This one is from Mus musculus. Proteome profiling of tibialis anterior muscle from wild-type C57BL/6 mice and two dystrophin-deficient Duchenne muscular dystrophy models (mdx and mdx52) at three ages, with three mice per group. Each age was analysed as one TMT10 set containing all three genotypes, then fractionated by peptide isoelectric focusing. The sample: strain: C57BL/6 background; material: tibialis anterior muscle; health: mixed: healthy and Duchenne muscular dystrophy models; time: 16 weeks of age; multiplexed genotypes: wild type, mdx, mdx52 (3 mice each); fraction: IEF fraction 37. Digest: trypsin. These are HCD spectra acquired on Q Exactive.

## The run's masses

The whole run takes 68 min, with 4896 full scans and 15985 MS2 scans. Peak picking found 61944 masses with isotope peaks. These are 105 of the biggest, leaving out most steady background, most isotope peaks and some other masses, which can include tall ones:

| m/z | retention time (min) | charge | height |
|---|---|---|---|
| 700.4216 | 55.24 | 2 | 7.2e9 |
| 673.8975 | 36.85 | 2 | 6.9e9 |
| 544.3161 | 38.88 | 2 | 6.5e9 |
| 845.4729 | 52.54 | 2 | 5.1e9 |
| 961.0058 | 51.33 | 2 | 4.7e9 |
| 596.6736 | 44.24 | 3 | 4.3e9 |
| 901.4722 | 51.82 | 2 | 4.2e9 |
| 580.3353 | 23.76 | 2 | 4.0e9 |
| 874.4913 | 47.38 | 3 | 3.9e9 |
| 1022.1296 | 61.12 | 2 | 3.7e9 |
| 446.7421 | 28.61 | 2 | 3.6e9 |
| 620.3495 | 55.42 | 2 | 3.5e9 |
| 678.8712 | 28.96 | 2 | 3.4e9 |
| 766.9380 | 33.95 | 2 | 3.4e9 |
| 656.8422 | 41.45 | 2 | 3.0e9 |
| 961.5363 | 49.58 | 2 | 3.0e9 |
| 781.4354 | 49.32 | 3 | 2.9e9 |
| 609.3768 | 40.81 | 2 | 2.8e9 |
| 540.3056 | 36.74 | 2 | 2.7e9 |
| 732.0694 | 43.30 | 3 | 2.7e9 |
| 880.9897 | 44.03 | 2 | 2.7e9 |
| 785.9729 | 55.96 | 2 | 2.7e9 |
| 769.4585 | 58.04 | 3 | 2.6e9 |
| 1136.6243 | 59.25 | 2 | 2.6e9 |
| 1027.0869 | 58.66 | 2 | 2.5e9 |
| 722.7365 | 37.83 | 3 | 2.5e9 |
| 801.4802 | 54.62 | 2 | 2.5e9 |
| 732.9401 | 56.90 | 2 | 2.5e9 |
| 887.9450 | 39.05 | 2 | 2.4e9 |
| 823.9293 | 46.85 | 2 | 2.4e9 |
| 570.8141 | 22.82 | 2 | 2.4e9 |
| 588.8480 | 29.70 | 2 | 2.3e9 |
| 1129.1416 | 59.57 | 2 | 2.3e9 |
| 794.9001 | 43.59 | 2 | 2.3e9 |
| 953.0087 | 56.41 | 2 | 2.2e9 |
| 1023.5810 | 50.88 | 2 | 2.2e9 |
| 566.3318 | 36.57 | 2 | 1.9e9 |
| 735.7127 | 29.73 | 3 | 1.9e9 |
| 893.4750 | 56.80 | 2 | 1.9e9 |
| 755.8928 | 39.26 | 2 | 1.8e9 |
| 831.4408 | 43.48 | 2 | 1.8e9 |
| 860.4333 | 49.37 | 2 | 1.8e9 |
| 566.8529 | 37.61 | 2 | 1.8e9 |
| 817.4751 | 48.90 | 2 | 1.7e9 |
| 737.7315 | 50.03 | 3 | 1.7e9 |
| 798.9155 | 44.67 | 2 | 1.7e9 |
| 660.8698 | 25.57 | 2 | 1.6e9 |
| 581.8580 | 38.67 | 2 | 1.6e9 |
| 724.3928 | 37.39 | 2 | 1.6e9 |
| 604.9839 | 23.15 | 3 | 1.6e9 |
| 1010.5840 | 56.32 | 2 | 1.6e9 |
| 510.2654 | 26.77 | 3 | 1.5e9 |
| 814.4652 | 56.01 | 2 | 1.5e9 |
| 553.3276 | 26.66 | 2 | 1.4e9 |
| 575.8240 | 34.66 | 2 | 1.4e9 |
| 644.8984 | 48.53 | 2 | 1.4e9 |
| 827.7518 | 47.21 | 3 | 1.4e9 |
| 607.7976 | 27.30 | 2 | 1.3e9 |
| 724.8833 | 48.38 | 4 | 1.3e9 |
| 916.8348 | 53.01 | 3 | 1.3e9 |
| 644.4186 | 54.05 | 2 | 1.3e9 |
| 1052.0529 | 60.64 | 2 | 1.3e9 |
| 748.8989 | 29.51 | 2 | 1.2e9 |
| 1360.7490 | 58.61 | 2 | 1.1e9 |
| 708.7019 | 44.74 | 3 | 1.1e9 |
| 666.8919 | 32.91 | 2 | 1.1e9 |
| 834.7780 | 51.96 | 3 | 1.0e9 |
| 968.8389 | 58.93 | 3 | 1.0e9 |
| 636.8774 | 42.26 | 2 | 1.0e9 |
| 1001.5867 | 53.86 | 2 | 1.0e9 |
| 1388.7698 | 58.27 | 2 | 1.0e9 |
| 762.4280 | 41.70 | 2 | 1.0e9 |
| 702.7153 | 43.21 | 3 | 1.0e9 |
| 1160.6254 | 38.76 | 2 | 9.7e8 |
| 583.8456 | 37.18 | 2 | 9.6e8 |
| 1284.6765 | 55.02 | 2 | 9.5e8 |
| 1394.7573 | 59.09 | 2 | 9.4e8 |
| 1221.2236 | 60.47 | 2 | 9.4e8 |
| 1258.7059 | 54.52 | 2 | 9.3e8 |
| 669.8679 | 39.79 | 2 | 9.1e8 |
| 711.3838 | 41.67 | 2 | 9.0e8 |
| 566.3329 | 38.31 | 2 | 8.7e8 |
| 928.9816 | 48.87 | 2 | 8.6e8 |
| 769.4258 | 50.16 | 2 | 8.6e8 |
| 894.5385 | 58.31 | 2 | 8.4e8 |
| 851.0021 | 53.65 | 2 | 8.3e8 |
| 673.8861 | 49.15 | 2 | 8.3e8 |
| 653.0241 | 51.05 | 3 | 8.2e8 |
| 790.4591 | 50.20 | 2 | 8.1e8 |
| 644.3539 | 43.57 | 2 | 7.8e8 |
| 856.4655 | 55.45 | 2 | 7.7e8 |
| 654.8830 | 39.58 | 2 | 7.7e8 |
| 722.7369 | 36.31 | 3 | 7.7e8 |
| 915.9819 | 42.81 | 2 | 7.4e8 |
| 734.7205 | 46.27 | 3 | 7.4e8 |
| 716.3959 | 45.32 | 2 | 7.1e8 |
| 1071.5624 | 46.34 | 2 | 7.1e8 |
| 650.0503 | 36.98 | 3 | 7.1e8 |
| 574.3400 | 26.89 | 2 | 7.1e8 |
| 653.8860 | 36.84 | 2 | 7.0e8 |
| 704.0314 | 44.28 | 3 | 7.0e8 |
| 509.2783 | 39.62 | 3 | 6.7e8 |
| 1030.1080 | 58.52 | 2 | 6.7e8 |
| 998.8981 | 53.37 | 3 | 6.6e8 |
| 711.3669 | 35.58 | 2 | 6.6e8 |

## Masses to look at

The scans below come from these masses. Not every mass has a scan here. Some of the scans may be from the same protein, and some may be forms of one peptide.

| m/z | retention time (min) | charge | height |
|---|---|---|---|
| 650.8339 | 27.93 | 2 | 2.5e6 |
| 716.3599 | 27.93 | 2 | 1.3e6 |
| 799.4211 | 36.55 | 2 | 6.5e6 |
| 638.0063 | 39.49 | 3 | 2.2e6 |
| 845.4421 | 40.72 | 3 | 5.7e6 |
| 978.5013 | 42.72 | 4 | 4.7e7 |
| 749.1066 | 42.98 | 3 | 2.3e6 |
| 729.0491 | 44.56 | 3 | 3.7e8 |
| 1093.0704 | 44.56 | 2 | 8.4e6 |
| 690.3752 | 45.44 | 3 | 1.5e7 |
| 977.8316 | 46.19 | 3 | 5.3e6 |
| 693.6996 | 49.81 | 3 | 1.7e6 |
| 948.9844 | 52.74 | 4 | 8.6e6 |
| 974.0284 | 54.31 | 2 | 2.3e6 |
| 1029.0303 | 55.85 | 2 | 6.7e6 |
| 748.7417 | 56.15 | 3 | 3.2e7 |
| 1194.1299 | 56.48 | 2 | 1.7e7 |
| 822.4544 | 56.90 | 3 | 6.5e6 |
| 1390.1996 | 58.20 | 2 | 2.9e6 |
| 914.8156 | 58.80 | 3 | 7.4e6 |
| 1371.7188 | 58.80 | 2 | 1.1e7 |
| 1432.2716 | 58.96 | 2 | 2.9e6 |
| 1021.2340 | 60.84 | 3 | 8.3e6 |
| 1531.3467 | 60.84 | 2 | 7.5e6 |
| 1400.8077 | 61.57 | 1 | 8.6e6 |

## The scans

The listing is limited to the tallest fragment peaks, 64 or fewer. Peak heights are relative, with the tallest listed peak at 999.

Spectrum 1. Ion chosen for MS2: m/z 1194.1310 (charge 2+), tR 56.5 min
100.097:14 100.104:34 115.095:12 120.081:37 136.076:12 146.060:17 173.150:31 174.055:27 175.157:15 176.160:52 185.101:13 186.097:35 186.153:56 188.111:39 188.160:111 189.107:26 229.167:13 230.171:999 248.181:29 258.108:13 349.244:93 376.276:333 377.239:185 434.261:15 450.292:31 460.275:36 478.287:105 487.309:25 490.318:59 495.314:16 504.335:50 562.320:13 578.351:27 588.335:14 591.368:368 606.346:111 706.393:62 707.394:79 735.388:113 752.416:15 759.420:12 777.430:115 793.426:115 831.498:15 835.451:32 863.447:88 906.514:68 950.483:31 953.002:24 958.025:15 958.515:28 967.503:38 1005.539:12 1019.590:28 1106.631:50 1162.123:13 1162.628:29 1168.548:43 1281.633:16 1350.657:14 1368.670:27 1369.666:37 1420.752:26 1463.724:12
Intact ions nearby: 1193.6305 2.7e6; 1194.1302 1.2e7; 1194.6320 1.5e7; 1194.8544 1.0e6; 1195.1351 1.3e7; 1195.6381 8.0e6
Top hit: [+229.1629]-FTQEQSW[+31.9898]LSLISDSQK[+229.1629] (prob. 90%)
Ion assignments:
| m/z | ion |
|---|---|
| 376.276 | y1 |
| 504.335 | y2 |
| 591.368 | y3 |
| 706.393 | y4 |
| 793.426 | y5 |
| 906.514 | y6 |
| 1019.590 | y7 |
| 1106.631 | y8 |
| 377.239 | b1 |
| 478.287 | b2 |
| 606.346 | b3 |
| 735.388 | b4 |
| 863.447 | b5 |
| 950.483 | b6 |
| 1168.548 | b7 |
| 1281.633 | b8 |
| 1368.670 | b9 |
| 487.309 | y2-NH3 |
| 1420.752 | y10-NH3 |
| 460.275 | b2-H2O |
| 588.335 | b3-H2O |
| 1350.657 | b9-H2O |
| 349.244 | a1 |
| 450.292 | a2 |
| 578.351 | a3 |
| 707.394 | a4 |
| 835.451 | a5 |
| 258.108 | int. QE |
| 120.081 | imm F |
| 230.171 | whole tag |
| 1369.666 | b9 isotope |

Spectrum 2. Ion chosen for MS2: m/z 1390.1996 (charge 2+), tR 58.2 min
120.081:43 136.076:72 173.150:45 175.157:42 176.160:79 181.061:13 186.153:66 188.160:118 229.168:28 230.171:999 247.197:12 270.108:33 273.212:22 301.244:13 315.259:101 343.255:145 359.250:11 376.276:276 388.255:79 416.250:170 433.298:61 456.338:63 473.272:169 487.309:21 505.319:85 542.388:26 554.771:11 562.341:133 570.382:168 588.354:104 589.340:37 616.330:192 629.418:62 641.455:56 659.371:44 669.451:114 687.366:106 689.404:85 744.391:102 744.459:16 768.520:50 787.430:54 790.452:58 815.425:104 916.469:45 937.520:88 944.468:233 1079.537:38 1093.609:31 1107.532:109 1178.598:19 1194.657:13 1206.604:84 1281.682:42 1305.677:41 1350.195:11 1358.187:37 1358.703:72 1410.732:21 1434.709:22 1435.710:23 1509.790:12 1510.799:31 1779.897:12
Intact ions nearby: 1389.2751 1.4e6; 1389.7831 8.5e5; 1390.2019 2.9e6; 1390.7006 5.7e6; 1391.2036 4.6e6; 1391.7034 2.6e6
Top hit: [+229.1629]-WGE[+14.0157]AGAEYVVESTGVFTTM[+15.9949]EK[+229.1629] (prob. 90%)
Ion assignments:
| m/z | ion |
|---|---|
| 376.276 | y1 |
| 505.319 | y2 |
| 416.250 | b1 |
| 473.272 | b2 |
| 616.330 | b3 |
| 687.366 | b4 |
| 744.391 | b5 |
| 815.425 | b6 |
| 944.468 | b7 |
| 1107.532 | b8 |
| 1206.604 | b9 |
| 1305.677 | b10 |
| 1434.709 | b11 |
| 359.250 | y1-NH3 |
| 487.309 | y2-H2O |
| 588.354 | y3-CH4SO |
| 689.404 | y4-CH4SO |
| 790.452 | y5-CH4SO |
| 937.520 | y6-CH4SO |
| 1093.609 | y8-CH4SO |
| 1194.657 | y9-CH4SO |
| 1281.682 | y10-CH4SO |
| 1410.732 | y11-CH4SO |
| 388.255 | a1 |
| 659.371 | a4 |
| 787.430 | a6 |
| 916.469 | a7 |
| 1079.537 | a8 |
| 1178.598 | a9 |
| 120.081 | imm F |
| 136.076 | imm Y |
| 230.171 | whole tag |
| 1435.710 | b11 isotope |

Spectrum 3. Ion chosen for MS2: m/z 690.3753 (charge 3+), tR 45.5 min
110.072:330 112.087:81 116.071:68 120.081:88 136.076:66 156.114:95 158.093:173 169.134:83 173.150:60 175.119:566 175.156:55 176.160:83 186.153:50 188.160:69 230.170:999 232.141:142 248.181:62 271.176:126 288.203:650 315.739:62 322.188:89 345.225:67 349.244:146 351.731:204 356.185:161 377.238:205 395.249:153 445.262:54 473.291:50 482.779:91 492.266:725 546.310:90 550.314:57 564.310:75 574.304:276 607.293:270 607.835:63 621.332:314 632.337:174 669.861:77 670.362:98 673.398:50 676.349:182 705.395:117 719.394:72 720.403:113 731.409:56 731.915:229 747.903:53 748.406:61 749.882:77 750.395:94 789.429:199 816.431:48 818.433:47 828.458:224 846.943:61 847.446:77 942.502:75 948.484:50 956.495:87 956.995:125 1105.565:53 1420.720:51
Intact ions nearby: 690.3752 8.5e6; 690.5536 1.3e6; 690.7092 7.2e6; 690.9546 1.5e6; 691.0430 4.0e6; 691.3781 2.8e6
Top hit: [+229.1629]-FN[+0.9840]DK[+229.1629]YNPVGASELR (prob. 99%)
Ion assignments:
| m/z | ion |
|---|---|
| 175.119 | y1 |
| 288.203 | y2 |
| 632.337 | y6 |
| 731.409 | y7 |
| 828.458 | y8 |
| 942.502 | y9 |
| 1105.565 | y10 |
| 731.915 | y11^2+ |
| 789.429 | y12^2+ |
| 846.943 | y13^2+ |
| 377.238 | b1 |
| 492.266 | b2 |
| 607.293 | b3 |
| 482.779 | b4^2+ |
| 564.310 | b5^2+ |
| 621.332 | b6^2+ |
| 669.861 | b7^2+ |
| 719.394 | b8^2+ |
| 747.903 | b9^2+ |
| 158.093 | y1-NH3 |
| 271.176 | y2-NH3 |
| 818.433 | b11-NH3^2+ |
| 349.244 | a1 |
| 473.291 | int. DK[+229.1629] |
| 750.395 | int. DK[+229.1629]YN |
| 112.087 | imm R-NH3 |
| 120.081 | imm F |
| 136.076 | imm Y |
| 230.170 | whole tag |
| 670.362 | b7^2+ isotope |
| 748.406 | b9^2+ isotope |
| 847.446 | y13^2+ isotope |

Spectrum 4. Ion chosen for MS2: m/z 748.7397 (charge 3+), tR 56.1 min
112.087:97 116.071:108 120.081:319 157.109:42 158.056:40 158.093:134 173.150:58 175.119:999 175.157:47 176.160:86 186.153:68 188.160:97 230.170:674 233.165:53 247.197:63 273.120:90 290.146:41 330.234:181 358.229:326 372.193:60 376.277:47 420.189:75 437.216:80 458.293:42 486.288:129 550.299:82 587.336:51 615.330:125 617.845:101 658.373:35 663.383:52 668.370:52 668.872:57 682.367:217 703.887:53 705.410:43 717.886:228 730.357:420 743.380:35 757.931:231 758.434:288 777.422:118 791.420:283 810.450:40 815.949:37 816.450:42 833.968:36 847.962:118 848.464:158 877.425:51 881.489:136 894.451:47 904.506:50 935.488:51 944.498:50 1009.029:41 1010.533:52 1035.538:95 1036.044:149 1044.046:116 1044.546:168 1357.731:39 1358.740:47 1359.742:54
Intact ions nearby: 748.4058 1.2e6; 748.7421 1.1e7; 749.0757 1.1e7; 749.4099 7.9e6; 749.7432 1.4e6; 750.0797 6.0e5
Top hit: [+229.1629]-QQEDFK[+229.1629]EAFLLFDR (prob. 99%)
Ion assignments:
| m/z | ion |
|---|---|
| 175.119 | y1 |
| 290.146 | y2 |
| 437.216 | y3 |
| 550.299 | y4 |
| 663.383 | y5 |
| 810.450 | y6 |
| 881.489 | y7 |
| 1010.533 | y8 |
| 757.931 | y10^2+ |
| 358.229 | b1 |
| 486.288 | b2 |
| 615.330 | b3 |
| 730.357 | b4 |
| 877.425 | b5 |
| 617.845 | b6^2+ |
| 682.367 | b7^2+ |
| 717.886 | b8^2+ |
| 791.420 | b9^2+ |
| 847.962 | b10^2+ |
| 904.506 | b11^2+ |
| 157.109 | y1-H2O |
| 158.093 | y1-NH3 |
| 273.120 | y2-NH3 |
| 420.189 | y3-NH3 |
| 935.488 | y13-NH3^2+ |
| 330.234 | a1 |
| 458.293 | a2 |
| 587.336 | a3 |
| 705.410 | int. FK[+229.1629]EA |
| 112.087 | imm R-NH3 |
| 120.081 | imm F |
| 230.170 | whole tag |
| 758.434 | y10^2+ isotope |
| 848.464 | b10^2+ isotope |

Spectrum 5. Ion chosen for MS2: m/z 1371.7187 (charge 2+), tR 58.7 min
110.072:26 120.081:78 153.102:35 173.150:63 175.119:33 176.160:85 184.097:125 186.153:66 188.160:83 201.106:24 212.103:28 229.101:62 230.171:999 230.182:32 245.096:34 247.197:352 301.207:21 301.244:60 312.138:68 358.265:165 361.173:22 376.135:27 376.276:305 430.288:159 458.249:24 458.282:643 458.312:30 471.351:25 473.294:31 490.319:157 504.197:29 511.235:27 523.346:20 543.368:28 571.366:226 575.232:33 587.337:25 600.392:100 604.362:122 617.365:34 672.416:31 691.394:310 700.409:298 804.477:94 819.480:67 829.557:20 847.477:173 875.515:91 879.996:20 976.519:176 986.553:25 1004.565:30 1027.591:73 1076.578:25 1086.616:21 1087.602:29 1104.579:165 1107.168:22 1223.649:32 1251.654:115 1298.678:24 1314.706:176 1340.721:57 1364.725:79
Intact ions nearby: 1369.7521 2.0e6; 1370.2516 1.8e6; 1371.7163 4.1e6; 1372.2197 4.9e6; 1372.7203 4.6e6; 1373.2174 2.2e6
Top hit: [+229.1629]-K[+100.0160]IEFEQFLPM[+15.9949]MQAISNNK[+229.1629] (prob. 55%); [+229.1629]-K[+100.0160]IEFEQFLPMM[+15.9949]QAISNNK[+229.1629] (prob. 25%); [+229.1629]-K[+100.0160]IEFEQFLP[+15.9949]MMQAISNNK[+229.1629] (prob. 5%)
The peaks do not settle the modification site.
Ion assignments for the leading candidate:
| m/z | ion |
|---|---|
| 376.276 | y1 |
| 490.319 | y2 |
| 604.362 | y3 |
| 691.394 | y4 |
| 804.477 | y5 |
| 875.515 | y6 |
| 458.282 | b1 |
| 571.366 | b2 |
| 700.409 | b3 |
| 847.477 | b4 |
| 976.519 | b5 |
| 1104.579 | b6 |
| 1251.654 | b7 |
| 1364.725 | b8 |
| 358.265 | y1-H2O |
| 473.294 | y2-NH3 |
| 587.337 | y3-NH3 |
| 986.553 | y7-NH3 |
| 1314.706 | y10-CH4SO |
| 430.288 | a1 |
| 543.368 | a2 |
| 672.416 | a3 |
| 819.480 | a4 |
| 1076.578 | a6 |
| 1223.649 | a7 |
| 245.096 | int. PM[+15.9949] |
| 376.135 | int. PM[+15.9949]M |
| 504.197 | int. PM[+15.9949]MQ |
| 575.232 | int. PM[+15.9949]MQA |
| 120.081 | imm F |
| 230.171 | whole tag |

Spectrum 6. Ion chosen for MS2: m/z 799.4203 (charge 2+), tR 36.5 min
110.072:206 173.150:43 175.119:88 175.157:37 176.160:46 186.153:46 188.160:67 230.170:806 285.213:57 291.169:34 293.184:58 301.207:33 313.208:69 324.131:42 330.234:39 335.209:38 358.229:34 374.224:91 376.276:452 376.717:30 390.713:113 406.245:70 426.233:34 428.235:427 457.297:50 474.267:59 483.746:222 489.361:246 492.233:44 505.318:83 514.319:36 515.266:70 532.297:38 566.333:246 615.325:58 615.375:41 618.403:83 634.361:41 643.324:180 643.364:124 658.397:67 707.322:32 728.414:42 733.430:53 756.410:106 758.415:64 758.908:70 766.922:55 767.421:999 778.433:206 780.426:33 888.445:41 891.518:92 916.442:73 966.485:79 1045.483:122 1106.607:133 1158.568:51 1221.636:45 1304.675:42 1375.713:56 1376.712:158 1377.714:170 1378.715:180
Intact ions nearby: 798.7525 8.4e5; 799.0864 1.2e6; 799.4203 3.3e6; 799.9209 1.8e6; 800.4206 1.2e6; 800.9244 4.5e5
Top hit: [+229.1629]-M[+15.9949]DSQIC[+57.0215]ELK[+229.1629] (prob. 99%)
Ion assignments:
| m/z | ion |
|---|---|
| 376.276 | y1 |
| 489.361 | y2 |
| 618.403 | y3 |
| 778.433 | y4 |
| 891.518 | y5 |
| 1106.607 | y7 |
| 1221.636 | y8 |
| 492.233 | b2 |
| 707.322 | b4 |
| 428.235 | b2-CH4SO |
| 515.266 | b3-CH4SO |
| 643.324 | b4-CH4SO |
| 756.410 | b5-CH4SO |
| 916.442 | b6-CH4SO |
| 1045.483 | b7-CH4SO |
| 1158.568 | b8-CH4SO |
| 767.421 | prec-CH4SO^2+ |
| 230.170 | whole tag |

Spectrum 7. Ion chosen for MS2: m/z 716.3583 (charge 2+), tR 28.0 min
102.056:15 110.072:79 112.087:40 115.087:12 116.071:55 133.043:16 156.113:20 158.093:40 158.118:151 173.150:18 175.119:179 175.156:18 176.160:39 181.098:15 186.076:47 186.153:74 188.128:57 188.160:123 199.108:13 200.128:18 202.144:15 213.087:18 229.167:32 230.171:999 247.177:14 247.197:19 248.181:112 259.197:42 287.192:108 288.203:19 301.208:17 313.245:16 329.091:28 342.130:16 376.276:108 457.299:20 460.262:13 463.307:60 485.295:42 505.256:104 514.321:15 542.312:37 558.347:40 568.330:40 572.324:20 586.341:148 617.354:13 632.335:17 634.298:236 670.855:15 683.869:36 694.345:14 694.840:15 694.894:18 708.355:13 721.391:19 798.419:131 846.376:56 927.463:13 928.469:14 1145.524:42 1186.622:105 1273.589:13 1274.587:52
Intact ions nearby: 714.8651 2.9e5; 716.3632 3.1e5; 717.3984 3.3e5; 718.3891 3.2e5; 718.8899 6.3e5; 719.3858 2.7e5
Top hit: [+229.1629]-GPTTPDEGC[+57.0215]LR (prob. 99%)
Ion assignments:
| m/z | ion |
|---|---|
| 175.119 | y1 |
| 288.203 | y2 |
| 505.256 | y4 |
| 634.298 | y5 |
| 846.376 | y7 |
| 1145.524 | y10 |
| 287.192 | b1 |
| 485.295 | b3 |
| 586.341 | b4 |
| 798.419 | b6 |
| 927.463 | b7 |
| 158.093 | y1-NH3 |
| 568.330 | b4-H2O |
| 259.197 | a1 |
| 457.299 | a3 |
| 558.347 | a4 |
| 342.130 | int. PDE |
| 102.056 | imm E |
| 112.087 | imm R-NH3 |
| 133.043 | imm C(cam) |
| 230.171 | whole tag |
| 928.469 | b7 isotope |

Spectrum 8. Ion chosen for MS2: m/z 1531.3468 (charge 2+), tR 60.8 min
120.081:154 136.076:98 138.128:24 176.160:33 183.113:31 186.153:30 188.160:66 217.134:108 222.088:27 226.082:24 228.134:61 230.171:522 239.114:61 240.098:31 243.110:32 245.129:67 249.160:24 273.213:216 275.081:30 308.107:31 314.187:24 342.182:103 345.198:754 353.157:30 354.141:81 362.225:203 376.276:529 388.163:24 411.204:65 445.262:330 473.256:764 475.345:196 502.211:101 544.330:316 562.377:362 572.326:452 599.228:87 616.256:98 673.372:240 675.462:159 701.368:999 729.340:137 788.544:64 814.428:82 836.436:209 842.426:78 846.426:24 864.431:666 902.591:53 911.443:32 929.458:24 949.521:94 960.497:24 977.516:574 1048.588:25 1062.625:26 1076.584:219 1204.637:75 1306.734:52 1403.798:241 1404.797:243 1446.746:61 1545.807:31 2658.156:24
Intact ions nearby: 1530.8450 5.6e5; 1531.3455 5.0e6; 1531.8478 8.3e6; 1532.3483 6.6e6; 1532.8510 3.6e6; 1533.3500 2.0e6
Top hit: [+229.1629]-DQVEYLVQQNVIPPFC[+57.0215]NLLSVK[+229.1629] (prob. 99%)
Ion assignments:
| m/z | ion |
|---|---|
| 376.276 | y1 |
| 475.345 | y2 |
| 562.377 | y3 |
| 675.462 | y4 |
| 788.544 | y5 |
| 902.591 | y6 |
| 1062.625 | y7 |
| 1306.734 | y9 |
| 1403.798 | y10 |
| 345.198 | b1 |
| 473.256 | b2 |
| 572.326 | b3 |
| 701.368 | b4 |
| 864.431 | b5 |
| 977.516 | b6 |
| 1076.584 | b7 |
| 1204.637 | b8 |
| 1446.746 | b10 |
| 1545.807 | b11 |
| 846.426 | b5-H2O |
| 960.497 | b6-NH3 |
| 445.262 | a2 |
| 544.330 | a3 |
| 673.372 | a4 |
| 836.436 | a5 |
| 949.521 | a6 |
| 1048.588 | a7 |
| 217.134 | int. PF-CO |
| 228.134 | int. QV |
| 243.110 | int. QN |
| 245.129 | int. PF |
| 275.081 | int. C[+57.0215]N |
| 308.107 | int. FC[+57.0215] |
| 342.182 | int. PPF |
| 388.163 | int. C[+57.0215]NL |
| 502.211 | int. PPFC[+57.0215] |
| 616.256 | int. PPFC[+57.0215]N |
| 729.340 | int. PPFC[+57.0215]NL |
| 120.081 | imm F |
| 136.076 | imm Y |
| 230.171 | whole tag |
| 1404.797 | y10 isotope |

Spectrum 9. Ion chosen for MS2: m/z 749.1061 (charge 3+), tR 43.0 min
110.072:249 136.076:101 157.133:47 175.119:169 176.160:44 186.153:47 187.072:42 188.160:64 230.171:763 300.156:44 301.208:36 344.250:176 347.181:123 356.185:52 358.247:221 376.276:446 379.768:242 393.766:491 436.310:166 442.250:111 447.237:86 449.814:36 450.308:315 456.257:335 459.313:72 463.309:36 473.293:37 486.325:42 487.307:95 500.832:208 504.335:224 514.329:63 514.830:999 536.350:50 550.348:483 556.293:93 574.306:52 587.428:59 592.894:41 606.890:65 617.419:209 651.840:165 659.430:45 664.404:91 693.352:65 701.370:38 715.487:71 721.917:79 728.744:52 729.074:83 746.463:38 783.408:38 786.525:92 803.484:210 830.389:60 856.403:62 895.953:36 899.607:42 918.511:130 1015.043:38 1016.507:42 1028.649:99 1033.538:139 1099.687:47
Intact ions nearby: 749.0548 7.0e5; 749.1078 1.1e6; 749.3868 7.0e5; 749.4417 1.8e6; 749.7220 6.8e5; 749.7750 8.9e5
Top hit: [+229.1629]-K[+229.1629]GAAIEALN[+0.9840]DGELQK[+229.1629] (prob. 99%)
Ion assignments:
| m/z | ion |
|---|---|
| 376.276 | y1 |
| 504.335 | y2 |
| 617.419 | y3 |
| 746.463 | y4 |
| 803.484 | y5 |
| 918.511 | y6 |
| 1033.538 | y7 |
| 587.428 | b1 |
| 715.487 | b3 |
| 358.247 | b3^2+ |
| 786.525 | b4 |
| 393.766 | b4^2+ |
| 899.607 | b5 |
| 450.308 | b5^2+ |
| 1028.649 | b6 |
| 514.830 | b6^2+ |
| 1099.687 | b7 |
| 550.348 | b7^2+ |
| 606.890 | b8^2+ |
| 664.404 | b9^2+ |
| 721.917 | b10^2+ |
| 486.325 | y2-H2O |
| 487.307 | y2-NH3 |
| 1016.507 | y7-NH3 |
| 187.072 | int. GE |
| 300.156 | int. ALN[+0.9840] |
| 230.171 | whole tag |

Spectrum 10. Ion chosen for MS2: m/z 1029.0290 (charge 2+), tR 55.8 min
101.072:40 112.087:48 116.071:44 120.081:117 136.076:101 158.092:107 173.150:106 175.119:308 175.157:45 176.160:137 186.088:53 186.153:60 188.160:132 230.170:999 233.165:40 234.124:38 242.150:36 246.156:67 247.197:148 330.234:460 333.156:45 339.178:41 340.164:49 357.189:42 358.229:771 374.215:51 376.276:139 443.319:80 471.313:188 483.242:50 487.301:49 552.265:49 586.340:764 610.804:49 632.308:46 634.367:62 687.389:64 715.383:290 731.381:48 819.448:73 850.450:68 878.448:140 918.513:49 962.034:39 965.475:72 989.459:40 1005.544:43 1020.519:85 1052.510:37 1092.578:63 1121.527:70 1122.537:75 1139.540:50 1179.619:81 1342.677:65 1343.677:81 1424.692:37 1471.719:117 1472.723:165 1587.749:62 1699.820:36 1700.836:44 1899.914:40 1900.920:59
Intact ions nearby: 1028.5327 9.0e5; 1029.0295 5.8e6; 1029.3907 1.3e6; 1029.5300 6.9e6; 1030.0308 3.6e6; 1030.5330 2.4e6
Top hit: [+229.1629]-QLDEYSSSVANFLQAR (prob. 99%)
Ion assignments:
| m/z | ion |
|---|---|
| 175.119 | y1 |
| 246.156 | y2 |
| 374.215 | y3 |
| 487.301 | y4 |
| 634.367 | y5 |
| 819.448 | y7 |
| 918.513 | y8 |
| 1005.544 | y9 |
| 1092.578 | y10 |
| 1179.619 | y11 |
| 1342.677 | y12 |
| 1471.719 | y13 |
| 1699.820 | y15 |
| 358.229 | b1 |
| 471.313 | b2 |
| 586.340 | b3 |
| 715.383 | b4 |
| 878.448 | b5 |
| 965.475 | b6 |
| 1052.510 | b7 |
| 1139.540 | b8 |
| 158.092 | y1-NH3 |
| 357.189 | y3-NH3 |
| 731.381 | y6-NH3 |
| 1121.527 | b8-H2O |
| 330.234 | a1 |
| 443.319 | a2 |
| 687.389 | a4 |
| 850.450 | a5 |
| 1020.519 | prec-NH3^2+ |
| 186.088 | int. AN |
| 242.150 | int. LQ |
| 333.156 | int. ANF |
| 101.072 | imm Q |
| 112.087 | imm R-NH3 |
| 120.081 | imm F |
| 136.076 | imm Y |
| 230.170 | whole tag |
| 1122.537 | b8-H2O isotope |
| 1343.677 | y12 isotope |
| 1472.723 | y13 isotope |
| 1700.836 | y15 isotope |

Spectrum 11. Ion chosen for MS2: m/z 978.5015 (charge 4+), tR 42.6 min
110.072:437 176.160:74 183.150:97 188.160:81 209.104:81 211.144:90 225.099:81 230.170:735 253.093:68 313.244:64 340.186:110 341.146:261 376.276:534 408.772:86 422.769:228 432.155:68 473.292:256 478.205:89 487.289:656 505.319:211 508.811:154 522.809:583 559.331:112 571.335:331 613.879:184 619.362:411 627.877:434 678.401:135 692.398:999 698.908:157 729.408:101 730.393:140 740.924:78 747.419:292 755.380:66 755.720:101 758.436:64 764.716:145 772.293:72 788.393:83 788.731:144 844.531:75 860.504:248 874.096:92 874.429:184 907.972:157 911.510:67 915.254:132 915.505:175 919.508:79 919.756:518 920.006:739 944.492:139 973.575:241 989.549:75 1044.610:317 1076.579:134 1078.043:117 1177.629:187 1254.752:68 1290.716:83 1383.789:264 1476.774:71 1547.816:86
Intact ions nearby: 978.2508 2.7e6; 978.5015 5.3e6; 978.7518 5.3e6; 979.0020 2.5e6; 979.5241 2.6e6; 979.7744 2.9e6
Top hit: [+229.1629]-QK[+229.1629]EEAPLEPSC[+57.0215]SPGADHAAGEITSEIQNEK[+229.1629] picked at isotope +1 (prob. 99%)
Ion assignments:
| m/z | ion |
|---|---|
| 376.276 | y1 |
| 505.319 | y2 |
| 619.362 | y3 |
| 747.419 | y4 |
| 860.504 | y5 |
| 989.549 | y6 |
| 1076.579 | y7 |
| 1177.629 | y8 |
| 1290.716 | y9 |
| 1476.774 | y11 |
| 1547.816 | y12 |
| 844.531 | b3 |
| 422.769 | b3^2+ |
| 973.575 | b4 |
| 487.289 | b4^2+ |
| 1044.610 | b5 |
| 522.809 | b5^2+ |
| 571.335 | b6^2+ |
| 1254.752 | b7 |
| 627.877 | b7^2+ |
| 1383.789 | b8 |
| 692.398 | b8^2+ |
| 740.924 | b9^2+ |
| 907.972 | b12^2+ |
| 1078.043 | b16^2+ |
| 764.716 | b17^3+ |
| 788.393 | b18^3+ |
| 874.096 | b21^3+ |
| 729.408 | y4-H2O |
| 730.393 | y4-NH3 |
| 183.150 | int. PL-CO |
| 209.104 | int. HA |
| 211.144 | int. PL |
| 225.099 | int. DH-CO |
| 253.093 | int. DH |
| 340.186 | int. PLE |
| 341.146 | int. PGAD |
| 432.155 | int. PSC[+57.0215]S |
| 478.205 | int. PGADH |
| 110.072 | imm H |
| 230.170 | whole tag |
| 788.731 | b18^3+ isotope |
| 874.429 | b21^3+ isotope |

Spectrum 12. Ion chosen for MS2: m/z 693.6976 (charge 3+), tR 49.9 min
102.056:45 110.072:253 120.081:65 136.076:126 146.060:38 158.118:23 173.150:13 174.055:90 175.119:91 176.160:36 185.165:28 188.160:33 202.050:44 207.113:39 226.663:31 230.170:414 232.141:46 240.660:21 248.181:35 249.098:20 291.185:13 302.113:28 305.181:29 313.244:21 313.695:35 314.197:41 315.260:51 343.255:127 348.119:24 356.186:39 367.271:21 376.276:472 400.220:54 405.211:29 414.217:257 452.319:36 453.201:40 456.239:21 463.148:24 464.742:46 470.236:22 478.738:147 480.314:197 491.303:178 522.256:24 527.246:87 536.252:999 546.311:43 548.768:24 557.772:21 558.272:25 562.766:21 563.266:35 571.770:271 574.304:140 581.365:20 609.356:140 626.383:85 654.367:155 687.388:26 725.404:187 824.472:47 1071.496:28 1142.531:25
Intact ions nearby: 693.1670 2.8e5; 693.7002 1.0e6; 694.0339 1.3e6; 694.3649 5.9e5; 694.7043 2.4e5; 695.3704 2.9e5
Top hit: [+229.1629]-LHEW[+31.9898]EDALVAYDK[+229.1629] (prob. 90%)
Ion assignments:
| m/z | ion |
|---|---|
| 376.276 | y1 |
| 491.303 | y2 |
| 654.367 | y3 |
| 725.404 | y4 |
| 824.472 | y5 |
| 343.255 | b1 |
| 480.314 | b2 |
| 240.660 | b2^2+ |
| 609.356 | b3 |
| 305.181 | b3^2+ |
| 414.217 | b4^2+ |
| 478.738 | b5^2+ |
| 1071.496 | b6 |
| 536.252 | b6^2+ |
| 1142.531 | b7 |
| 571.770 | b7^2+ |
| 405.211 | b4-H2O^2+ |
| 527.246 | b6-H2O^2+ |
| 562.766 | b7-H2O^2+ |
| 315.260 | a1 |
| 452.319 | a2 |
| 581.365 | a3 |
| 348.119 | int. EW[+31.9898] |
| 463.148 | int. W[+31.9898]ED |
| 102.056 | imm E |
| 110.072 | imm H |
| 136.076 | imm Y |
| 230.170 | whole tag |

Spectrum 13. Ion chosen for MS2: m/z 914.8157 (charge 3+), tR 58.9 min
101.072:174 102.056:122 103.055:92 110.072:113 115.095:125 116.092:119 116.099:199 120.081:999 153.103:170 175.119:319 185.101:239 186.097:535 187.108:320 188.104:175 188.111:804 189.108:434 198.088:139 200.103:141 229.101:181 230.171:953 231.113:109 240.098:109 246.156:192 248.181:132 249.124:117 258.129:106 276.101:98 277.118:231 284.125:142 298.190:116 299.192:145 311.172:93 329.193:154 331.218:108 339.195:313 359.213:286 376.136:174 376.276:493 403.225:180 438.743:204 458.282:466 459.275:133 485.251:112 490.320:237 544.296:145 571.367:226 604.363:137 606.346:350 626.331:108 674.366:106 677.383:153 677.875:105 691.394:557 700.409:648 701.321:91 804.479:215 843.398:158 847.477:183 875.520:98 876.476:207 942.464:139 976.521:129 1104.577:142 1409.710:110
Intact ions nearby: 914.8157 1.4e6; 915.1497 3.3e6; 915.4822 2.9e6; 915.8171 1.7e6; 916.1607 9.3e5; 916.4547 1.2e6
Top hit: [+229.1629]-K[+100.0160]IEFEQFLPMM[+15.9949]QAISNNK[+229.1629] (prob. 45%); [+229.1629]-K[+100.0160]IEFEQFLPM[+15.9949]MQAISNNK[+229.1629] (prob. 35%)
The peaks do not settle the modification site.
Ion assignments for the leading candidate:
| m/z | ion |
|---|---|
| 376.276 | y1 |
| 490.320 | y2 |
| 604.363 | y3 |
| 691.394 | y4 |
| 804.479 | y5 |
| 875.520 | y6 |
| 458.282 | b1 |
| 571.367 | b2 |
| 700.409 | b3 |
| 847.477 | b4 |
| 976.521 | b5 |
| 1104.577 | b6 |
| 626.331 | b7^2+ |
| 674.366 | y4-NH3 |
| 376.136 | int. PMM[+15.9949] |
| 101.072 | imm Q |
| 102.056 | imm E |
| 120.081 | imm F |
| 230.171 | whole tag |

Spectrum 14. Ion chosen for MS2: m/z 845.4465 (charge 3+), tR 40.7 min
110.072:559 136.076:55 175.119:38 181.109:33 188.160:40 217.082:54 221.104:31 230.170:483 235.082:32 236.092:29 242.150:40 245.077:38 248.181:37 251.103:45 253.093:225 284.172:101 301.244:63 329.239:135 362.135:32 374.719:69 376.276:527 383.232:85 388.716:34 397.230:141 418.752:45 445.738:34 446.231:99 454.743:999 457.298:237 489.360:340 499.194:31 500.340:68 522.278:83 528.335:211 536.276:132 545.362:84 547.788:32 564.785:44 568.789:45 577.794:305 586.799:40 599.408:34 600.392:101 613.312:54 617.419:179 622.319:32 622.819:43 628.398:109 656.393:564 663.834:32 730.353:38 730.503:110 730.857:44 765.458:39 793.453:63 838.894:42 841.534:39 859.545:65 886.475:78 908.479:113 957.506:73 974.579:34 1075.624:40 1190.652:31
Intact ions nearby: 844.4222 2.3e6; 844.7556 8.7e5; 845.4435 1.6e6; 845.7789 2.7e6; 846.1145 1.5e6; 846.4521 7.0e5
Top hit: [+229.1629]-VQAQHDYTATDTDELQLK[+229.1629] (prob. 99%)
Ion assignments:
| m/z | ion |
|---|---|
| 376.276 | y1 |
| 489.360 | y2 |
| 617.419 | y3 |
| 730.503 | y4 |
| 859.545 | y5 |
| 974.579 | y6 |
| 1075.624 | y7 |
| 1190.652 | y8 |
| 329.239 | b1 |
| 457.298 | b2 |
| 528.335 | b3 |
| 656.393 | b4 |
| 793.453 | b5 |
| 397.230 | b5^2+ |
| 908.479 | b6 |
| 454.743 | b6^2+ |
| 536.276 | b7^2+ |
| 586.799 | b8^2+ |
| 622.319 | b9^2+ |
| 730.353 | b11^2+ |
| 599.408 | y3-H2O |
| 600.392 | y3-NH3 |
| 841.534 | y5-H2O |
| 388.716 | b5-NH3^2+ |
| 445.738 | b6-H2O^2+ |
| 446.231 | b6-NH3^2+ |
| 577.794 | b8-H2O^2+ |
| 613.312 | b9-H2O^2+ |
| 663.834 | b10-H2O^2+ |
| 301.244 | a1 |
| 500.340 | a3 |
| 628.398 | a4 |
| 765.458 | a5 |
| 217.082 | int. TD |
| 242.150 | int. LQ |
| 245.077 | int. DE |
| 253.093 | int. HD |
| 110.072 | imm H |
| 136.076 | imm Y |
| 230.170 | whole tag |
| 622.819 | b9^2+ isotope |
| 730.857 | b11^2+ isotope |

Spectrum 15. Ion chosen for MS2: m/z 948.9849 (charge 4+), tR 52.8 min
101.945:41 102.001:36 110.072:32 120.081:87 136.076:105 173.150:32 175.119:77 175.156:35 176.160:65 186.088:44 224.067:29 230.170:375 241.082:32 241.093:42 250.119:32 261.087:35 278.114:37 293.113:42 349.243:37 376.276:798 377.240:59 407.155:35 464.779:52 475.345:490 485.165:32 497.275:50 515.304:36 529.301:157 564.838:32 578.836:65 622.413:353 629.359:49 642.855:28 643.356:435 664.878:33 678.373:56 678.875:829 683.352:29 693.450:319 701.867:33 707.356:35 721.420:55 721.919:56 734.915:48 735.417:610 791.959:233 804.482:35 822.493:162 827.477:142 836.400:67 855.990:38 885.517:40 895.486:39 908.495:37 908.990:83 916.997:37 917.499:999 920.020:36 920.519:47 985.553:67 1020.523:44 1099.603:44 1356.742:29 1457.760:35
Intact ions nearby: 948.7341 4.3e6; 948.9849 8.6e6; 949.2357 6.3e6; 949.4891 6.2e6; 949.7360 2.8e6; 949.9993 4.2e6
Top hit: [+229.1629]-M[+31.9898]K[+229.1629]EEEVEALLAGQEDSNGC[+57.0215]INYEAFVK[+229.1629] (prob. 35%)
Ion assignments:
| m/z | ion |
|---|---|
| 376.276 | y1 |
| 475.345 | y2 |
| 622.413 | y3 |
| 693.450 | y4 |
| 822.493 | y5 |
| 985.553 | y6 |
| 1099.603 | y7 |
| 683.352 | b7^2+ |
| 804.482 | y5-H2O |
| 407.155 | int. NYE |
| 120.081 | imm F |
| 136.076 | imm Y |
| 230.170 | whole tag |

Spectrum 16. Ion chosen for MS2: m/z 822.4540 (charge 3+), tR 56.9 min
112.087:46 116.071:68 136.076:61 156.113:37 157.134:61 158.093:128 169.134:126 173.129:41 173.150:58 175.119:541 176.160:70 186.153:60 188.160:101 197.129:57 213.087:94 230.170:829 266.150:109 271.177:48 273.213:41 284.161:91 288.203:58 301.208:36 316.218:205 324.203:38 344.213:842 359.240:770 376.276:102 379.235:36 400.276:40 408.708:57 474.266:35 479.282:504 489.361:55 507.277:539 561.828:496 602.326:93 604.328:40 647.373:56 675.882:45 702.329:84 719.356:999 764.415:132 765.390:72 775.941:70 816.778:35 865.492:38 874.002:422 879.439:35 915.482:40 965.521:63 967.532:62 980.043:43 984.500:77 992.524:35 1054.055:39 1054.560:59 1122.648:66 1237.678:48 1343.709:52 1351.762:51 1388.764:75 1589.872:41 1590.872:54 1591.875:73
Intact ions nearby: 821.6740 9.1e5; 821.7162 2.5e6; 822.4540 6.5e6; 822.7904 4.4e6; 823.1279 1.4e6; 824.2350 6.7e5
Top hit: [+229.1629]-NYPDPVSIIDK[+229.1629]YGADALR (prob. 99%)
Ion assignments:
| m/z | ion |
|---|---|
| 175.119 | y1 |
| 288.203 | y2 |
| 359.240 | y3 |
| 474.266 | y4 |
| 602.326 | y6 |
| 765.390 | y7 |
| 1122.648 | y8 |
| 561.828 | y8^2+ |
| 1237.678 | y9 |
| 675.882 | y10^2+ |
| 775.941 | y12^2+ |
| 874.002 | y14^2+ |
| 980.043 | y16^2+ |
| 344.213 | b1 |
| 507.277 | b2 |
| 604.328 | b3 |
| 719.356 | b4 |
| 915.482 | b6 |
| 1343.709 | b10 |
| 1054.055 | b15^2+ |
| 158.093 | y1-NH3 |
| 271.177 | y2-NH3 |
| 865.492 | y14-NH3^2+ |
| 702.329 | b4-NH3 |
| 984.500 | b7-H2O |
| 316.218 | a1 |
| 479.282 | a2 |
| 816.778 | prec-NH3^3+ |
| 169.134 | int. PV-CO |
| 197.129 | int. PV |
| 213.087 | int. PD |
| 266.150 | int. PVS-H2O |
| 284.161 | int. PVS |
| 112.087 | imm R-NH3 |
| 136.076 | imm Y |
| 230.170 | whole tag |
| 1054.560 | b15^2+ isotope |

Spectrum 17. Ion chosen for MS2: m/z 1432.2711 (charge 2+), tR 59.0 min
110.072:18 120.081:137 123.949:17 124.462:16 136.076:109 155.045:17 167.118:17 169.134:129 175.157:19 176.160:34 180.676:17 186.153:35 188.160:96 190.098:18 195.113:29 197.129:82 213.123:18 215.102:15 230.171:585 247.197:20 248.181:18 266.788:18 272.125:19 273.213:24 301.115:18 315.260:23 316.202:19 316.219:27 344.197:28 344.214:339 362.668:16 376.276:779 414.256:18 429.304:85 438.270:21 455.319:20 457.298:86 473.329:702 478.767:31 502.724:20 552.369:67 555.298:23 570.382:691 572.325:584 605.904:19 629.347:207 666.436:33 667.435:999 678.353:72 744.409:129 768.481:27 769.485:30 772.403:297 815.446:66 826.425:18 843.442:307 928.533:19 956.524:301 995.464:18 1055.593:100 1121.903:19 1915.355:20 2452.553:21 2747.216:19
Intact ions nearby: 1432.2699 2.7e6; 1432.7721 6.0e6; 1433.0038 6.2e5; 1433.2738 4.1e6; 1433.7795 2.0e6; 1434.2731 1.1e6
Top hit: [+229.1629]-NIDGE[+14.0157]ALVGNESFYPVFTPPPK[+229.1629] (prob. 90%)
Ion assignments:
| m/z | ion |
|---|---|
| 376.276 | y1 |
| 473.329 | y2 |
| 570.382 | y3 |
| 667.435 | y4 |
| 768.481 | y5 |
| 344.214 | b1 |
| 457.298 | b2 |
| 572.325 | b3 |
| 629.347 | b4 |
| 772.403 | b5 |
| 843.442 | b6 |
| 956.524 | b7 |
| 1055.593 | b8 |
| 455.319 | y2-H2O |
| 552.369 | y3-H2O |
| 555.298 | b3-NH3 |
| 316.219 | a1 |
| 429.304 | a2 |
| 744.409 | a5 |
| 815.446 | a6 |
| 928.533 | a7 |
| 167.118 | int. PP-CO |
| 169.134 | int. PV-CO |
| 195.113 | int. PP |
| 197.129 | int. PV |
| 215.102 | int. E[+14.0157]A |
| 272.125 | int. GE[+14.0157]A |
| 301.115 | int. GNE |
| 344.197 | int. PVF |
| 120.081 | imm F |
| 136.076 | imm Y |
| 230.171 | whole tag |

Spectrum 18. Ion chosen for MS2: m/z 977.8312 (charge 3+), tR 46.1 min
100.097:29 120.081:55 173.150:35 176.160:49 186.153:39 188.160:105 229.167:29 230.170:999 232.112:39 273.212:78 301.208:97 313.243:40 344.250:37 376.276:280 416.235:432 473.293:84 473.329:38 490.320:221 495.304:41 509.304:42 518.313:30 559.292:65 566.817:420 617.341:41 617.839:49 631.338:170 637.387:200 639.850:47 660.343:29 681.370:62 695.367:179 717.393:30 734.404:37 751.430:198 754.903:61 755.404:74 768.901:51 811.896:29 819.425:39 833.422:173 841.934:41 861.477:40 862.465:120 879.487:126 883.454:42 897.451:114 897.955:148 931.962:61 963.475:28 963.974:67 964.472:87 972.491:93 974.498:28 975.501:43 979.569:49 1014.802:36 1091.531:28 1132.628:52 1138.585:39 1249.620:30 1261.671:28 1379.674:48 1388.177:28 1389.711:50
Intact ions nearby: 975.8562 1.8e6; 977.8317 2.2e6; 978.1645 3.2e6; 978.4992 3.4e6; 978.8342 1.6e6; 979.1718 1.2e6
Top hit: [+229.1629]-ADE[+14.0157]TK[+229.1629]DEQFEQC[+57.0215]VQNFNK[+229.1629] (prob. 90%)
Ion assignments:
| m/z | ion |
|---|---|
| 376.276 | y1 |
| 490.320 | y2 |
| 637.387 | y3 |
| 751.430 | y4 |
| 879.487 | y5 |
| 1138.585 | y7 |
| 301.208 | b1 |
| 416.235 | b2 |
| 559.292 | b3 |
| 660.343 | b4 |
| 509.304 | b5^2+ |
| 1132.628 | b6 |
| 566.817 | b6^2+ |
| 1261.671 | b7 |
| 631.338 | b7^2+ |
| 695.367 | b8^2+ |
| 768.901 | b9^2+ |
| 833.422 | b10^2+ |
| 897.451 | b11^2+ |
| 473.293 | y2-NH3 |
| 734.404 | y4-NH3 |
| 862.465 | y5-NH3 |
| 1249.620 | y8-NH3 |
| 273.212 | a1 |
| 717.393 | int. DE[+14.0157]TK[+229.1629] |
| 120.081 | imm F |
| 230.170 | whole tag |
| 897.955 | b11^2+ isotope |

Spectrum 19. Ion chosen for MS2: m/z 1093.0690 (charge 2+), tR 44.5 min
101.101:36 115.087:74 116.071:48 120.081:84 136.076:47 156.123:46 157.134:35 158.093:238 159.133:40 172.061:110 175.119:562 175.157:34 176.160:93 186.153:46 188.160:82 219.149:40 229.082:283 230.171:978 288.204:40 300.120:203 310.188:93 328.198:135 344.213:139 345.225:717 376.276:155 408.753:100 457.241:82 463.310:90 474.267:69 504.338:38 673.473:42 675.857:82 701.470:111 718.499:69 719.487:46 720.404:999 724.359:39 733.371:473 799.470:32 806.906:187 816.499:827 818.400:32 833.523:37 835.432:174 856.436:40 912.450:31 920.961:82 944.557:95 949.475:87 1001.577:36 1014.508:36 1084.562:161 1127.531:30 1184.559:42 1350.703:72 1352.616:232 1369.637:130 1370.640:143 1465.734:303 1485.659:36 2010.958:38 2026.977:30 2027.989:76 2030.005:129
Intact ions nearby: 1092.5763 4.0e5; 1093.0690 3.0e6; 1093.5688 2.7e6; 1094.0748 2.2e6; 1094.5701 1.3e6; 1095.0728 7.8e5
Top hit: [+229.1629]-NK[+229.1629]DQGGYEDFVEGLR (prob. 99%)
Ion assignments:
| m/z | ion |
|---|---|
| 175.119 | y1 |
| 288.204 | y2 |
| 345.225 | y3 |
| 474.267 | y4 |
| 720.404 | y6 |
| 835.432 | y7 |
| 1127.531 | y9 |
| 1184.559 | y10 |
| 1369.637 | y12 |
| 344.213 | b1 |
| 701.470 | b2 |
| 816.499 | b3 |
| 944.557 | b4 |
| 1001.577 | b5 |
| 1350.703 | b8 |
| 675.857 | b8^2+ |
| 1465.734 | b9 |
| 733.371 | b9^2+ |
| 806.906 | b10^2+ |
| 856.436 | b11^2+ |
| 920.961 | b12^2+ |
| 949.475 | b13^2+ |
| 158.093 | y1-NH3 |
| 328.198 | y3-NH3 |
| 457.241 | y4-NH3 |
| 818.400 | y7-NH3 |
| 1352.616 | y12-NH3 |
| 799.470 | b3-NH3 |
| 724.359 | b9-H2O^2+ |
| 912.450 | b12-NH3^2+ |
| 673.473 | a2 |
| 1084.562 | prec-NH3^2+ |
| 120.081 | imm F |
| 136.076 | imm Y |
| 230.171 | whole tag |
| 1370.640 | y12 isotope |

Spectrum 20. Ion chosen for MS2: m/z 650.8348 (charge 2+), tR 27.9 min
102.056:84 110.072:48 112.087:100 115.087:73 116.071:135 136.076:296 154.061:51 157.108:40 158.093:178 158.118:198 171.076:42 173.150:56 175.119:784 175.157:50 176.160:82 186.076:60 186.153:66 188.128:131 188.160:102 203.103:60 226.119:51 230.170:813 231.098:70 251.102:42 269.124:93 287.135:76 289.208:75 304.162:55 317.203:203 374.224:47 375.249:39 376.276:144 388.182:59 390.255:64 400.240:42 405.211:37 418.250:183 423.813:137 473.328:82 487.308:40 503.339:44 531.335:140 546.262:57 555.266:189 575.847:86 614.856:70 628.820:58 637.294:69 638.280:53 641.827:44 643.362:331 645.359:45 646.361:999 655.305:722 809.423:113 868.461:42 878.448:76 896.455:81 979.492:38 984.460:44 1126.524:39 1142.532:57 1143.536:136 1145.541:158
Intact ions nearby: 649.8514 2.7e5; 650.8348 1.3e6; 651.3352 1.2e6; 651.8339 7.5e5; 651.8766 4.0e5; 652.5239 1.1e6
Top hit: [+229.1629]-STLDYSTER (prob. 99%)
Ion assignments:
| m/z | ion |
|---|---|
| 175.119 | y1 |
| 304.162 | y2 |
| 405.211 | y3 |
| 655.305 | y5 |
| 984.460 | y8 |
| 317.203 | b1 |
| 418.250 | b2 |
| 531.335 | b3 |
| 646.361 | b4 |
| 809.423 | b5 |
| 896.455 | b6 |
| 157.108 | y1-H2O |
| 158.093 | y1-NH3 |
| 287.135 | y2-NH3 |
| 388.182 | y3-NH3 |
| 637.294 | y5-H2O |
| 638.280 | y5-NH3 |
| 400.240 | b2-H2O |
| 878.448 | b6-H2O |
| 979.492 | b7-H2O |
| 289.208 | a1 |
| 390.255 | a2 |
| 503.339 | a3 |
| 868.461 | a6 |
| 641.827 | prec-H2O^2+ |
| 203.103 | int. TE-CO |
| 231.098 | int. TE |
| 251.102 | int. YS |
| 102.056 | imm E |
| 112.087 | imm R-NH3 |
| 136.076 | imm Y |
| 230.170 | whole tag |

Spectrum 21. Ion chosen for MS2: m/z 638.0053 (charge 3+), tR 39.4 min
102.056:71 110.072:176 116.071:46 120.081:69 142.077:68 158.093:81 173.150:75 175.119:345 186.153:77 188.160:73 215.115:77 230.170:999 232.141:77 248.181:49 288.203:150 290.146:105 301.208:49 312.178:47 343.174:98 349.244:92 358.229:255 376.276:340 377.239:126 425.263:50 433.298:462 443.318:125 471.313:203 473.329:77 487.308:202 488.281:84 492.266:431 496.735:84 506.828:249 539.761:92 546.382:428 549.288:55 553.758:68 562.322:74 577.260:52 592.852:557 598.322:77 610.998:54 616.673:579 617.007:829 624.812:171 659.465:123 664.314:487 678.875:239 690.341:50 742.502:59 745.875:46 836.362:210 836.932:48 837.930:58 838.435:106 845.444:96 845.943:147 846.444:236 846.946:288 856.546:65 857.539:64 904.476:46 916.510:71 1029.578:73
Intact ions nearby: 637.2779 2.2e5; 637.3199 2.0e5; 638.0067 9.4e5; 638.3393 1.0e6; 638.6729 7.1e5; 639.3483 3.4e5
Top hit: [+229.1629]-FDGDGDRNM[+15.9949]ILGK[+229.1629] (prob. 99%)
Ion assignments:
| m/z | ion |
|---|---|
| 376.276 | y1 |
| 433.298 | y2 |
| 546.382 | y3 |
| 659.465 | y4 |
| 377.239 | b1 |
| 492.266 | b2 |
| 549.288 | b3 |
| 664.314 | b4 |
| 836.362 | b6 |
| 496.735 | b7^2+ |
| 553.758 | b8^2+ |
| 742.502 | y5-CH4SO |
| 856.546 | y6-CH4SO |
| 349.244 | a1 |
| 616.673 | prec-CH4SO^3+ |
| 120.081 | imm F |
| 230.170 | whole tag |
| 617.007 | prec-CH4SO^3+ isotope |

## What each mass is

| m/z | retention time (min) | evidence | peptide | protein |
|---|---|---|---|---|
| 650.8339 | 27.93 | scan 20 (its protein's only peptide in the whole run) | [+229.1629]-STLDYSTER | Abcc9 (rests on one peptide) |
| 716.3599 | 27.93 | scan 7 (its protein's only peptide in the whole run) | [+229.1629]-GPTTPDEGC[+57.0215]LR | Usp19 (rests on one peptide) |
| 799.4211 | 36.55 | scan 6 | [+229.1629]-M[+15.9949]DSQIC[+57.0215]ELK[+229.1629] | Cdnf |
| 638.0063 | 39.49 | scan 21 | [+229.1629]-FDGDGDRNM[+15.9949]ILGK[+229.1629] | Pgm1 |
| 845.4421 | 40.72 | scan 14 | [+229.1629]-VQAQHDYTATDTDELQLK[+229.1629] | Bin1 |
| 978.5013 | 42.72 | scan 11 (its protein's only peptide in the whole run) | [+229.1629]-QK[+229.1629]EEAPLEPSC[+57.0215]SPGADHAAGEITSEIQNEK[+229.1629] picked at isotope +1 | Rcsd1 (rests on one peptide) |
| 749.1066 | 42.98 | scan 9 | [+229.1629]-K[+229.1629]GAAIEALN[+0.9840]DGELQK[+229.1629] | St13 |
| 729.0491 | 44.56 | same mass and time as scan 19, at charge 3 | [+229.1629]-NK[+229.1629]DQGGYEDFVEGLR | Myl1 |
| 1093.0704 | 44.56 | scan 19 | [+229.1629]-NK[+229.1629]DQGGYEDFVEGLR | Myl1 |
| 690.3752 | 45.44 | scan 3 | [+229.1629]-FN[+0.9840]DK[+229.1629]YNPVGASELR | Ampd1 |
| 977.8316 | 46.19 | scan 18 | [+229.1629]-ADE[+14.0157]TK[+229.1629]DEQFEQC[+57.0215]VQNFNK[+229.1629] | Bin1 |
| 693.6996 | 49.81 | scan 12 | [+229.1629]-LHEW[+31.9898]EDALVAYDK[+229.1629] | Mtor |
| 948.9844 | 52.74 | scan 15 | [+229.1629]-M[+31.9898]K[+229.1629]EEEVEALLAGQEDSNGC[+57.0215]INYEAFVK[+229.1629] (only a guess) | Myl1, if the peptide is right |
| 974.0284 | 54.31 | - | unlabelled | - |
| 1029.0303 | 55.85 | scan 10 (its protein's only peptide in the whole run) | [+229.1629]-QLDEYSSSVANFLQAR | Slc27a4 (rests on one peptide) |
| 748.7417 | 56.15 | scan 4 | [+229.1629]-QQEDFK[+229.1629]EAFLLFDR | Myl1 |
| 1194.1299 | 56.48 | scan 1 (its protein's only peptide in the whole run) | [+229.1629]-FTQEQSW[+31.9898]LSLISDSQK[+229.1629] | Entpd1 (rests on one peptide) |
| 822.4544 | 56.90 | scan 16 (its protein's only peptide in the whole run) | [+229.1629]-NYPDPVSIIDK[+229.1629]YGADALR | Iars1 (rests on one peptide) |
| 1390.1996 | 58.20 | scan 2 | [+229.1629]-WGE[+14.0157]AGAEYVVESTGVFTTM[+15.9949]EK[+229.1629] | Gapdh |
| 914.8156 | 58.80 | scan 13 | [+229.1629]-K[+100.0160]IEFEQFLPMM[+15.9949]QAISNNK[+229.1629] (site uncertain) | Myl1 |
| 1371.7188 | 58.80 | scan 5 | [+229.1629]-K[+100.0160]IEFEQFLPM[+15.9949]MQAISNNK[+229.1629] (site uncertain) | Myl1 |
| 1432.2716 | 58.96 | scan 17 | [+229.1629]-NIDGE[+14.0157]ALVGNESFYPVFTPPPK[+229.1629] | Ampd1 |
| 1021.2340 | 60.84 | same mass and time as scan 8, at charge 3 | [+229.1629]-DQVEYLVQQNVIPPFC[+57.0215]NLLSVK[+229.1629] | Kpna3 |
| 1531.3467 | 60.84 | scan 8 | [+229.1629]-DQVEYLVQQNVIPPFC[+57.0215]NLLSVK[+229.1629] | Kpna3 |
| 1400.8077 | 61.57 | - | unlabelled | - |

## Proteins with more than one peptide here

- Scans 3 and 17: 2 peptides of AMP deaminase 1 (Ampd1, Q3V1D3). These scans cover residues 166-187 and 373-386 of its 745 residues.
- Scans 4, 5, 13 and 19: 3 peptides of Myosin light chain 1/3, skeletal muscle isoform (Myl1, P05977). These scans cover residues 45-58 and 101-131 of its 188 residues. Scan 15 may belong here too.
- Scans 14 and 18: 2 peptides of Myc box-dependent-interacting protein 1 (Bin1, O08539). These scans cover residues 36-53 and 520-537 of its 588 residues.